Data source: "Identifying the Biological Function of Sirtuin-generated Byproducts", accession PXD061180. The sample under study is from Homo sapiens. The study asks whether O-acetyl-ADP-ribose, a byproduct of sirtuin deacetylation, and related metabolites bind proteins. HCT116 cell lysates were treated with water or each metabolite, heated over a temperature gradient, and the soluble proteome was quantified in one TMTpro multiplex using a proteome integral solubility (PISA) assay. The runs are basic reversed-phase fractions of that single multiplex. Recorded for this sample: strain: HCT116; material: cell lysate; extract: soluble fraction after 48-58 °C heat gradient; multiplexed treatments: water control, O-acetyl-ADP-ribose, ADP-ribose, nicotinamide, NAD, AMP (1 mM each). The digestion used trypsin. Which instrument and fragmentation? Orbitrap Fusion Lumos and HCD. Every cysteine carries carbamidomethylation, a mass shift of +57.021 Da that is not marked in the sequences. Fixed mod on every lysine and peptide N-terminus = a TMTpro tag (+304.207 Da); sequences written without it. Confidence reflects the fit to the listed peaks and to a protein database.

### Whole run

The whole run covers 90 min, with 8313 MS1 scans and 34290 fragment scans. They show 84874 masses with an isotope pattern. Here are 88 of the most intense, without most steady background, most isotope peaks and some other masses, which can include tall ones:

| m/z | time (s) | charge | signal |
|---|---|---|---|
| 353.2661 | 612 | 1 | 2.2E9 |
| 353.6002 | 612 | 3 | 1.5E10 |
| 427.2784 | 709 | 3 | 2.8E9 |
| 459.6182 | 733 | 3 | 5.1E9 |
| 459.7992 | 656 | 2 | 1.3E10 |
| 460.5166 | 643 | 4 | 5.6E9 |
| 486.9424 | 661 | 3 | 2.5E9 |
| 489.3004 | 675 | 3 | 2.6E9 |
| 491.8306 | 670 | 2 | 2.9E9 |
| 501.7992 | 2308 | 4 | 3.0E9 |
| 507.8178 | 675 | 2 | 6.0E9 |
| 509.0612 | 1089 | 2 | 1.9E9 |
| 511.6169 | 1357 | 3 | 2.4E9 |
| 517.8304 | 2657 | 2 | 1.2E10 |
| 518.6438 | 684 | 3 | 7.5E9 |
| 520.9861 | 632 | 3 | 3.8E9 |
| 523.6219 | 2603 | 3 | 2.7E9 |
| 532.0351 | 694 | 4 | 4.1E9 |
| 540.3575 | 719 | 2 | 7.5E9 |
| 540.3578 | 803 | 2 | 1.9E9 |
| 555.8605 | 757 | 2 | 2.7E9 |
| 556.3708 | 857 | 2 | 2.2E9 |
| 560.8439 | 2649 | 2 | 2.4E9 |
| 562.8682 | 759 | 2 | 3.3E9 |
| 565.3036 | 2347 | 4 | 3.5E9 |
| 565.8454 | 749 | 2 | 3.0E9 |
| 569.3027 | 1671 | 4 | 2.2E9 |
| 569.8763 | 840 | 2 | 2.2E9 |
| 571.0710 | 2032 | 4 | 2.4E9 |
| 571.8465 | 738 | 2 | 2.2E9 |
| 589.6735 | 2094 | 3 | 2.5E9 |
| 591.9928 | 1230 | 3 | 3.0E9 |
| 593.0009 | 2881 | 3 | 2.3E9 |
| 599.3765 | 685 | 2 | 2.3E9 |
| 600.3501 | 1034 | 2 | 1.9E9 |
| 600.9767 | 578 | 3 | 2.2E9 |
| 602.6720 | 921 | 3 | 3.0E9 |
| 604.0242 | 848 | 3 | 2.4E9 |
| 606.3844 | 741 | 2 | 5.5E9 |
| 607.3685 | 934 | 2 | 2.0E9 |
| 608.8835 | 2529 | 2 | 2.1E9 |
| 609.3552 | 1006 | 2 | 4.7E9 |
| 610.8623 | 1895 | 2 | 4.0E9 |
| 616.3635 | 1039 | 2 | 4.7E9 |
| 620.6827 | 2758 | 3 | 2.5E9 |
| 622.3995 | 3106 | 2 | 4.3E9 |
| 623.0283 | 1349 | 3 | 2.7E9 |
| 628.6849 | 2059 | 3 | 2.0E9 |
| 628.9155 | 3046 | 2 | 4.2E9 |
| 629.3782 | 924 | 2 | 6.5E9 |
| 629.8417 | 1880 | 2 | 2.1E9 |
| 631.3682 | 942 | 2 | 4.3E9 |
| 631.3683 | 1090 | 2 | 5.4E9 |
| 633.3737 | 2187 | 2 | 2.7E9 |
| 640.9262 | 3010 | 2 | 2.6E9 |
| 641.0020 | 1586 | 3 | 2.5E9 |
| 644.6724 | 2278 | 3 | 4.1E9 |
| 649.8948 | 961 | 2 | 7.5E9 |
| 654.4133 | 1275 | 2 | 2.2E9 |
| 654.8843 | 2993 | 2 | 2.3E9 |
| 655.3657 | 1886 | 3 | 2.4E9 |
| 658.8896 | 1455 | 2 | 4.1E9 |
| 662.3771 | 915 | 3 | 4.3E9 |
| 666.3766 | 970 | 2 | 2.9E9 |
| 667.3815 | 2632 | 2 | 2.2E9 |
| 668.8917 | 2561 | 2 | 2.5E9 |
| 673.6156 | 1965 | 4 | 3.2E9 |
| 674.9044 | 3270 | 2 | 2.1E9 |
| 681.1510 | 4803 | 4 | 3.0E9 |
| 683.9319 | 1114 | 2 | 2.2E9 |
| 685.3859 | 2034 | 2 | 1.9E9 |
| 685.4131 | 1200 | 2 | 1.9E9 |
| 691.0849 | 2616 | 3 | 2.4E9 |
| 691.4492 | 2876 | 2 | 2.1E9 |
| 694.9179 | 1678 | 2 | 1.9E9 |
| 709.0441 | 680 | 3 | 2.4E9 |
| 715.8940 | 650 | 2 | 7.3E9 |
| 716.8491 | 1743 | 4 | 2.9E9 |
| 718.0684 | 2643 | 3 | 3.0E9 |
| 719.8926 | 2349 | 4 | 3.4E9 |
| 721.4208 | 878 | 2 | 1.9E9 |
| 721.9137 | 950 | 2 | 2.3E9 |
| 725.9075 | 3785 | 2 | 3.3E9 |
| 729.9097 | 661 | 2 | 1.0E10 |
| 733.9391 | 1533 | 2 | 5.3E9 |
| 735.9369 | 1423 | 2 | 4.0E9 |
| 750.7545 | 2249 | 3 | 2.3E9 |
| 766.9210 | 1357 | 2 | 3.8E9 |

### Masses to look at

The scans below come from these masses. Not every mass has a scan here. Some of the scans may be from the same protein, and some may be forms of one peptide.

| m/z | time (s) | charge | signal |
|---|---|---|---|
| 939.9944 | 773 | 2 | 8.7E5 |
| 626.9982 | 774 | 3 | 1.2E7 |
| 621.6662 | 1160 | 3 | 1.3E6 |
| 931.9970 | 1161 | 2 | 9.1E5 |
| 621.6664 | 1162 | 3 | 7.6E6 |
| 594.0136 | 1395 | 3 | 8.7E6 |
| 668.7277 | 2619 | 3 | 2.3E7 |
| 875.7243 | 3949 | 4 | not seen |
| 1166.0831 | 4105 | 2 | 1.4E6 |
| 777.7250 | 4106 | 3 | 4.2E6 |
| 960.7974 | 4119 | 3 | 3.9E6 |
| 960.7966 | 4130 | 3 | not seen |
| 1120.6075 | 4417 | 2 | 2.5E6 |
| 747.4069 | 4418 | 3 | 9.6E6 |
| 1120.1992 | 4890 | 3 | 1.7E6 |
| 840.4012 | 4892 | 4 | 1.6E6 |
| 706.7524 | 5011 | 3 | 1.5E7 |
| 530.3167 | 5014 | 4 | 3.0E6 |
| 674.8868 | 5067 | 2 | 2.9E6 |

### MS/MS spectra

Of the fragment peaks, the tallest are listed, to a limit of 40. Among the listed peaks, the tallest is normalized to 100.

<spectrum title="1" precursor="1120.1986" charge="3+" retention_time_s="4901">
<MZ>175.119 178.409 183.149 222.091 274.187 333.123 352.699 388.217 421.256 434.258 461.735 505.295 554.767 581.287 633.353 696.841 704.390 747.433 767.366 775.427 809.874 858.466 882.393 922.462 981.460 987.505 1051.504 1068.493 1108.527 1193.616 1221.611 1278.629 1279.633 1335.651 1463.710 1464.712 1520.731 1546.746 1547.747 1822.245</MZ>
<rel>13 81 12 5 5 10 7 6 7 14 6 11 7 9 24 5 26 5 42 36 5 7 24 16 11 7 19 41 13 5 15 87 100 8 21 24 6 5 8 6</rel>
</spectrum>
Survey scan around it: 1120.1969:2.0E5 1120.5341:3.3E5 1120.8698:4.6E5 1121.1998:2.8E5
Possible identities:
- EAQAAM[+15.9949]EGLNGQDLM[+15.9949]GQPISVDWCFVR (99%)
Protein: RNA-binding protein 8A (RBM8A, Q9Y5S9)
Ion assignments: {"175.119": "y1+", "274.187": "y2+", "333.123": "int. M[+15.9949]GQ", "421.256": "y3+", "434.258": "b1+", "505.295": "b2+", "581.287": "y4+", "633.353": "b3+", "704.390": "b4+", "747.433": "a5+", "767.366": "y5+", "775.427": "b5+", "858.466": "b6-CH4SO+", "882.393": "y6+", "922.462": "b6+", "981.460": "y7+", "987.505": "b7-CH4SO+", "1051.504": "b7+", "1068.493": "y8+", "1108.527": "b8+", "1193.616": "a9+", "1221.611": "b9+", "1278.629": "y10+", "1279.633": "y10+ iso1", "1335.651": "b10+", "1463.710": "y12+", "1464.712": "y12+ iso1", "1520.731": "b12+", "1546.746": "y13-CH4SO+", "1547.747": "y13-CH4SO+ iso1"}

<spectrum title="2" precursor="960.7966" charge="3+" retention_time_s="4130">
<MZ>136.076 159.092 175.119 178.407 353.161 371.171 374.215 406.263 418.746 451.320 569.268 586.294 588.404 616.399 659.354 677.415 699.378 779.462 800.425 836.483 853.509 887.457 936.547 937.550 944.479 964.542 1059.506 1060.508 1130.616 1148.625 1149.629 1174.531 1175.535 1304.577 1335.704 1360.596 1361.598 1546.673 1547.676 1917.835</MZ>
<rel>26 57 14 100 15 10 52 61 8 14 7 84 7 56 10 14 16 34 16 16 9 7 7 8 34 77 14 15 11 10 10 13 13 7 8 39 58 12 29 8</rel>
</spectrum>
Possible identities:
- TPLYGQPSWWGEDDGSTLPDAQR (99%)
Protein: Centrosomal protein of 170 kDa protein B (CEP170B, Q9Y4F5)
Ion assignments: {"136.076": "imm. Y", "159.092": "imm. W", "175.119": "y1+", "353.161": "int. PSW-H2O", "371.171": "int. PSW", "374.215": "y3+", "406.263": "b1+", "569.268": "y5-NH3+", "586.294": "y5+", "588.404": "a3+", "616.399": "b3+", "699.378": "y6+", "779.462": "b4+", "800.425": "y7+", "836.483": "b5+", "887.457": "y8+", "936.547": "a6+", "937.550": "a6+ iso1", "944.479": "y9+", "964.542": "b6+", "1059.506": "y10+", "1060.508": "y10+ iso1", "1130.616": "b8-H2O+", "1148.625": "b8+", "1149.629": "b8+ iso1", "1174.531": "y11+", "1175.535": "y11+ iso1", "1360.596": "y13+", "1361.598": "y13+ iso1", "1546.673": "y14+"}

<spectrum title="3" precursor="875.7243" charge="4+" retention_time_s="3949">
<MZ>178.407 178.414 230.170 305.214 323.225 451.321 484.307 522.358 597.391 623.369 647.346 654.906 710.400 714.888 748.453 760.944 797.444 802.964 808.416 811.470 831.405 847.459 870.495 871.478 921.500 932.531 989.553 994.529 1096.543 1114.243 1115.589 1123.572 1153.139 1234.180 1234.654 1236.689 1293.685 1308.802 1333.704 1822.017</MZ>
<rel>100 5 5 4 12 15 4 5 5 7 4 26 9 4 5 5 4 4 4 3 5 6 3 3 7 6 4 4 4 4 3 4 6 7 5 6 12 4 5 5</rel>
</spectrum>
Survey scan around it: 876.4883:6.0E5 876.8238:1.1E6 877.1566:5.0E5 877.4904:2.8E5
Possible identities:
- KTEILDPDTLENQATVEFHSGDK (99%)
Protein: PHD finger protein 3 (PHF3, Q92576)
Ion assignments: {"305.214": "tag ion", "451.321": "y1+", "484.307": "b3++", "597.391": "b5++", "623.369": "y3+", "654.906": "b6++", "710.400": "y4+", "760.944": "b8++", "811.470": "b9++", "847.459": "y5+", "932.531": "b11++", "989.553": "b12++", "994.529": "y6+", "1096.543": "y17++", "1123.572": "y7+", "1308.802": "b6+"}

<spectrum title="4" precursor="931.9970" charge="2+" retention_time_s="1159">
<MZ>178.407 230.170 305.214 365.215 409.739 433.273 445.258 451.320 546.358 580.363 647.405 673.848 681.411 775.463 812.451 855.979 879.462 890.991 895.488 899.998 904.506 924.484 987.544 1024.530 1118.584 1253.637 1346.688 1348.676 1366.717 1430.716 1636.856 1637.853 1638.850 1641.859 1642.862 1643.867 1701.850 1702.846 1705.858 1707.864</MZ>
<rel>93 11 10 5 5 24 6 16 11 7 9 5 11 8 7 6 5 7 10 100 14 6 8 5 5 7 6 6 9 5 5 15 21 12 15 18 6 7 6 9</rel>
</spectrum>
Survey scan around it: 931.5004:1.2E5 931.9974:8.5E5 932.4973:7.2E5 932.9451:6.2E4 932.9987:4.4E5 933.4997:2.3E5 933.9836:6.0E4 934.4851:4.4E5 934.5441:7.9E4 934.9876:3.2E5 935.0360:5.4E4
Possible identities:
- QLTQEM[+15.9949]MTEK (95%)
Protein: Kinectin (KTN1, Q86UP2)
Ion assignments: {"305.214": "tag ion", "433.273": "b1+", "451.320": "y1+", "546.358": "b2+", "580.363": "y2+", "647.405": "b3+", "681.411": "y3+", "775.463": "b4+", "812.451": "y4+", "895.488": "y5-CH4SO+", "899.998": "p-CH4SO++", "904.506": "b5+", "987.544": "b6-CH4SO+", "1024.530": "y6-CH4SO+", "1118.584": "b7-CH4SO+", "1253.637": "y8-CH4SO+", "1348.676": "b9-CH4SO+", "1366.717": "y9-CH4SO+", "1430.716": "y9+"}

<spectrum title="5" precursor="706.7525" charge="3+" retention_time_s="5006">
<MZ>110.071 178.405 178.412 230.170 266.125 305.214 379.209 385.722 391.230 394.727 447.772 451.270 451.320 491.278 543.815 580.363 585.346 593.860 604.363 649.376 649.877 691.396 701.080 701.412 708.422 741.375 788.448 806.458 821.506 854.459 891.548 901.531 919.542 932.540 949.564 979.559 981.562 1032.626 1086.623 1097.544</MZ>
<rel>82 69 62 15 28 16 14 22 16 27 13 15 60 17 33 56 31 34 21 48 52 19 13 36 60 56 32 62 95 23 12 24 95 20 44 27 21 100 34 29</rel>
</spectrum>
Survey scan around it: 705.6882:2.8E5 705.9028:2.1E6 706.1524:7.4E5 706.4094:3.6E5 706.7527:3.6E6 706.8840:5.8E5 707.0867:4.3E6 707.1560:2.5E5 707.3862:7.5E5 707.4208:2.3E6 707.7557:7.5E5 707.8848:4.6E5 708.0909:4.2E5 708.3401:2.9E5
Possible identities:
- GELTTLIHQLQEK (99%)
Protein: Kinectin (KTN1, Q86UP2)
Ion assignments: {"110.071": "imm. H", "266.125": "int. HQ", "305.214": "tag ion", "379.209": "int. IHQ", "451.320": "y1+", "491.278": "b2+", "543.815": "y6++", "580.363": "y2+", "585.346": "b8++", "604.363": "b3+", "649.376": "b9++", "649.877": "b9++ iso1", "691.396": "y3-NH3+", "701.080": "p-NH3+++", "708.422": "y3+", "788.448": "b5-H2O+", "806.458": "b5+", "821.506": "y4+", "891.548": "a6+", "901.531": "b6-H2O+", "919.542": "b6+", "932.540": "y5-NH3+", "949.564": "y5+", "1032.626": "b7+", "1086.623": "y6+"}

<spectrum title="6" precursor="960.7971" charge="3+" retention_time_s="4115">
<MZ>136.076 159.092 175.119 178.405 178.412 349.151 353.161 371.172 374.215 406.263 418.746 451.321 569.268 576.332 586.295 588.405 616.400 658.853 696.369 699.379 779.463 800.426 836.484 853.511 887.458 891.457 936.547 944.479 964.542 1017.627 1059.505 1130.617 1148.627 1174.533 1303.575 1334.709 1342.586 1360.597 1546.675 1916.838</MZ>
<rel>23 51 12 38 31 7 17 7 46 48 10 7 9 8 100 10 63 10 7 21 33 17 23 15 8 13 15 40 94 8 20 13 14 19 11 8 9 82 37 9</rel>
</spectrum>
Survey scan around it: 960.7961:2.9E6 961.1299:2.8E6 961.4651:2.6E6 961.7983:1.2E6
The same precursor as scan 2 and at about the same time. Shared peaks include scan 2's y6+, y7+, y8+, y9+, y10+, y11+, y13+ and y14+.
Possible identities:
- TPLYGQPSWWGEDDGSTLPDAQR (99%)
Protein: Centrosomal protein of 170 kDa protein B (CEP170B, Q9Y4F5)
Ion assignments: {"136.076": "imm. Y", "159.092": "imm. W", "175.119": "y1+", "349.151": "int. YGQ", "353.161": "int. PSW-H2O", "371.172": "int. PSW", "374.215": "y3+", "406.263": "b1+", "569.268": "y5-NH3+", "586.295": "y5+", "588.405": "a3+", "616.400": "b3+", "699.379": "y6+", "779.463": "b4+", "800.426": "y7+", "836.484": "b5+", "887.458": "y8+", "936.547": "a6+", "944.479": "y9+", "964.542": "b6+", "1059.505": "y10+", "1130.617": "b8-H2O+", "1148.627": "b8+", "1174.533": "y11+", "1303.575": "y12+", "1334.709": "b9+", "1342.586": "y13-H2O+", "1360.597": "y13+", "1546.675": "y14+", "1916.838": "y17+"}

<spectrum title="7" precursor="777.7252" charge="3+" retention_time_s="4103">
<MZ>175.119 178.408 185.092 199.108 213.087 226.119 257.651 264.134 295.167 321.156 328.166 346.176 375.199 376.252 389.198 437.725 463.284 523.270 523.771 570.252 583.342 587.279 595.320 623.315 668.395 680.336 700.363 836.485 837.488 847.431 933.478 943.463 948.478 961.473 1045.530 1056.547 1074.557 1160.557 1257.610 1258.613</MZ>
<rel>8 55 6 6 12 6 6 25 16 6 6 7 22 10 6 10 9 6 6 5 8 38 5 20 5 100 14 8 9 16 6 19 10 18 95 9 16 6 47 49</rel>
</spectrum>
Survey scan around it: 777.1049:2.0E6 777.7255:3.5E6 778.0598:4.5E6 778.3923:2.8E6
Possible identities:
- ASCGPPSLPDPTFLPDAER (99%)
Protein: Centrosomal protein of 170 kDa protein B (CEP170B, Q9Y4F5)
Ion assignments: {"175.119": "y1+", "185.092": "int. PS", "199.108": "int. PT", "213.087": "int. PD", "328.166": "int. PTF-H2O", "346.176": "int. PTF", "375.199": "y3+", "376.252": "b1+", "463.284": "b2+", "523.270": "y9++", "523.771": "y9++ iso1", "570.252": "y5-NH3+", "587.279": "y5+", "595.320": "a3+", "623.315": "b3+", "680.336": "b4+", "700.363": "y6+", "847.431": "y7+", "933.478": "a7+", "943.463": "b7-H2O+", "948.478": "y8+", "961.473": "b7+", "1045.530": "y9+", "1056.547": "b8-H2O+", "1074.557": "b8+", "1160.557": "y10+", "1257.610": "y11+", "1258.613": "y11+ iso1"}

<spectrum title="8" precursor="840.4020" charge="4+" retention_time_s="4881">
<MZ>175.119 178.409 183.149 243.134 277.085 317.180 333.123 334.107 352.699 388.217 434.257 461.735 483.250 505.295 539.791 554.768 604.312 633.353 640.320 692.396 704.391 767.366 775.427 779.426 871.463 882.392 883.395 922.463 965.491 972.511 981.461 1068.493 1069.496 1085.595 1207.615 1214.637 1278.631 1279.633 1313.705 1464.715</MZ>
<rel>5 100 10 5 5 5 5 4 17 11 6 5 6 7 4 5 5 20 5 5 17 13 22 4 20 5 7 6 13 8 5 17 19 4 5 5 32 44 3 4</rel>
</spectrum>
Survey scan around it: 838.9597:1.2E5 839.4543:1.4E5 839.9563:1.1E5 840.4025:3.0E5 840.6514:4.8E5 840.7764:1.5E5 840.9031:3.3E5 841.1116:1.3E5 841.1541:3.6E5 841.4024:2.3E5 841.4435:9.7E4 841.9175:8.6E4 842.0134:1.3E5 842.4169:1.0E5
The same neutral mass as scan 1, at another charge and at about the same time. Recurring here: that scan's b5+, b6+, y1+, y5+, y6+, y7+, y8+ and y10+.
Possible identities:
- EAQAAM[+15.9949]EGLNGQDLM[+15.9949]GQPISVDWCFVR (99%)
Protein: RNA-binding protein 8A (RBM8A, Q9Y5S9)
Ion assignments: {"175.119": "y1+", "333.123": "int. M[+15.9949]GQ", "334.107": "int. M[+15.9949]EG", "434.257": "b1+", "505.295": "b2+", "633.353": "b3+", "704.391": "b4+", "767.366": "y5+", "775.427": "b5+", "882.392": "y6+", "922.463": "b6+", "981.461": "y7+", "1068.493": "y8+", "1069.496": "y18++", "1278.631": "y10+", "1279.633": "y10+ iso1"}

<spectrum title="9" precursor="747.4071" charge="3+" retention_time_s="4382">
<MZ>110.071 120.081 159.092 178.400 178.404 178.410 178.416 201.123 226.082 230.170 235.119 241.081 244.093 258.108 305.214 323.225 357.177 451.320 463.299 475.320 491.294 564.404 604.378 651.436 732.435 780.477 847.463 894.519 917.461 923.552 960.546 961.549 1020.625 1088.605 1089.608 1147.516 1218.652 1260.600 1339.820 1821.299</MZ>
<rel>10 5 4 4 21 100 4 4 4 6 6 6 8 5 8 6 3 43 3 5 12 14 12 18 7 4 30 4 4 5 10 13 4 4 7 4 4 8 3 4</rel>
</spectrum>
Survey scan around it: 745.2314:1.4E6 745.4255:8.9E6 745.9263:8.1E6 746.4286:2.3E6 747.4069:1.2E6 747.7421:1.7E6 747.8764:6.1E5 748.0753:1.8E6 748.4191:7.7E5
Possible identities:
- WLQDLQEENESLK (99%)
Protein: Kinectin (KTN1, Q86UP2)
Ion assignments: {"159.092": "imm. W", "305.214": "tag ion", "357.177": "int. LQD", "451.320": "y1+", "463.299": "a1+", "491.294": "b1+", "564.404": "y2+", "604.378": "b2+", "651.436": "y3+", "732.435": "b3+", "780.477": "y4+", "847.463": "b4+", "894.519": "y5+", "960.546": "b5+", "1088.605": "b6+"}

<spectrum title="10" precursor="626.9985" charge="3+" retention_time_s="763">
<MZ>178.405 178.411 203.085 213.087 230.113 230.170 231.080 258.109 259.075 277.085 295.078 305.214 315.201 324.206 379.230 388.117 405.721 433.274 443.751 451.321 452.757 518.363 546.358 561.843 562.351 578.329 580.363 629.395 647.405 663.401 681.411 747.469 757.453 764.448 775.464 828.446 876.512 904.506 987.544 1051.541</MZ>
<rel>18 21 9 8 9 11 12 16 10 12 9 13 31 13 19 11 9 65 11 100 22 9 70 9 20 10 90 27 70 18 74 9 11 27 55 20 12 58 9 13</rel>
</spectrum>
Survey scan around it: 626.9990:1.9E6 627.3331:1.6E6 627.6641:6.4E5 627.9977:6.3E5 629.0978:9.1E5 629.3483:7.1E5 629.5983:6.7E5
Compared with scan 4, this peptide measures about 15.99 Da heavier. Recurring here: that scan's b1+, b2+, b3+, b4+, b5+, y1+, y2+ and y3+. Shifted by that mass: scan 4's y4+ to 828.446.
Possible identities:
- QLTQEM[+15.9949]M[+15.9949]TEK (99%)
Protein: Kinectin (KTN1, Q86UP2)
Ion assignments: {"230.113": "int. TQ", "258.109": "int. QE", "259.075": "int. EM[+15.9949]-H2O", "277.085": "int. EM[+15.9949]", "295.078": "int. M[+15.9949]M[+15.9949]", "305.214": "tag ion", "405.721": "y4-H2O++", "433.274": "b1+", "451.321": "y1+", "518.363": "a2+", "546.358": "b2+", "562.351": "y2-H2O+", "580.363": "y2+", "629.395": "b3-H2O+", "647.405": "b3+", "663.401": "y3-H2O+", "681.411": "y3+", "747.469": "a4+", "757.453": "b4-H2O+", "764.448": "y4-CH4SO+", "775.464": "b4+", "828.446": "y4+", "876.512": "a5+", "904.506": "b5+", "987.544": "b6-CH4SO+", "1051.541": "b6+"}

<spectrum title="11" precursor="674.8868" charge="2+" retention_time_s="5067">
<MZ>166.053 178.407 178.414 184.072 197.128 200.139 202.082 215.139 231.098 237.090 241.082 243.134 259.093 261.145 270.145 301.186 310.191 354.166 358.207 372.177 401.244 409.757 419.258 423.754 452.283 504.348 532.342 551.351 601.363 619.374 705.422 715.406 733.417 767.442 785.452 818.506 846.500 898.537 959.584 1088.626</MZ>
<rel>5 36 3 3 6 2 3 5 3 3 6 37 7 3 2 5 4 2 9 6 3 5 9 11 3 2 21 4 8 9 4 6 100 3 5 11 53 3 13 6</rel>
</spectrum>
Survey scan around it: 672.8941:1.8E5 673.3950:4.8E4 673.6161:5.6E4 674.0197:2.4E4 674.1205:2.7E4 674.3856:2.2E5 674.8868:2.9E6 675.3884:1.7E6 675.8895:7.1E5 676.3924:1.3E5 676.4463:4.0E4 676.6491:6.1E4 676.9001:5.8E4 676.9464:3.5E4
Possible identities:
- GGISNILEEL (99%)
Protein: T-complex protein 1 subunit delta (CCT4, P50991)
Ion assignments: {"184.072": "int. SN-H2O", "202.082": "int. SN", "231.098": "int. EE-CO", "241.082": "int. EE-H2O", "243.134": "y2-H2O+", "259.093": "int. EE", "261.145": "y2+", "372.177": "y3-H2O+", "401.244": "b2-H2O+", "419.258": "b2+", "504.348": "a3+", "532.342": "b3+", "601.363": "b4-H2O+", "619.374": "b4+", "705.422": "a5+", "715.406": "b5-H2O+", "733.417": "b5+", "818.506": "a6+", "846.500": "b6+", "959.584": "b7+", "1088.626": "b8+"}

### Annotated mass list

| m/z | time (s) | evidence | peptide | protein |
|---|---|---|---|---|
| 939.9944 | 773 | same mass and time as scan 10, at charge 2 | QLTQEM[+15.9949]M[+15.9949]TEK | KTN1 |
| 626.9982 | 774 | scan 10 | QLTQEM[+15.9949]M[+15.9949]TEK | KTN1 |
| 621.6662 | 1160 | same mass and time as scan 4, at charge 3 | QLTQEM[+15.9949]MTEK | KTN1 |
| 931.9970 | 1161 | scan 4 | QLTQEM[+15.9949]MTEK | KTN1 |
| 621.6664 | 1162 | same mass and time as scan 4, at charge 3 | QLTQEM[+15.9949]MTEK | KTN1 |
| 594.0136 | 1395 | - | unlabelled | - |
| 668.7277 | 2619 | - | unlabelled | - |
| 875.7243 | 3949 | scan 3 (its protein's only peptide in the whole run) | KTEILDPDTLENQATVEFHSGDK | PHF3 (rests on one peptide) |
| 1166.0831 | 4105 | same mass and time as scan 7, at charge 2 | ASCGPPSLPDPTFLPDAER | CEP170B |
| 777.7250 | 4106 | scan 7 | ASCGPPSLPDPTFLPDAER | CEP170B |
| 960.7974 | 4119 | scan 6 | TPLYGQPSWWGEDDGSTLPDAQR | CEP170B |
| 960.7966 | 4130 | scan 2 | TPLYGQPSWWGEDDGSTLPDAQR | CEP170B |
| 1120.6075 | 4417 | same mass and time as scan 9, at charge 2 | WLQDLQEENESLK | KTN1 |
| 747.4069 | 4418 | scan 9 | WLQDLQEENESLK | KTN1 |
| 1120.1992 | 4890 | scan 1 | EAQAAM[+15.9949]EGLNGQDLM[+15.9949]GQPISVDWCFVR | RBM8A |
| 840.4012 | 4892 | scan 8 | EAQAAM[+15.9949]EGLNGQDLM[+15.9949]GQPISVDWCFVR | RBM8A |
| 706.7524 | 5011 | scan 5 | GELTTLIHQLQEK | KTN1 |
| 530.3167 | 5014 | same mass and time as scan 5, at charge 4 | GELTTLIHQLQEK | KTN1 |
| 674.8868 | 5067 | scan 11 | GGISNILEEL | CCT4 |

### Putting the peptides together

- Scans 2, 6 and 7: 2 peptides of Centrosomal protein of 170 kDa protein B (CEP170B, Q9Y4F5). These scans cover residues 164-186 and 1568-1586 of its 1589 residues.
- Scans 4, 5, 9 and 10: 3 peptides of Kinectin (KTN1, Q86UP2). These scans cover residues 325-337, 357-366 and 896-908 of its 1357 residues.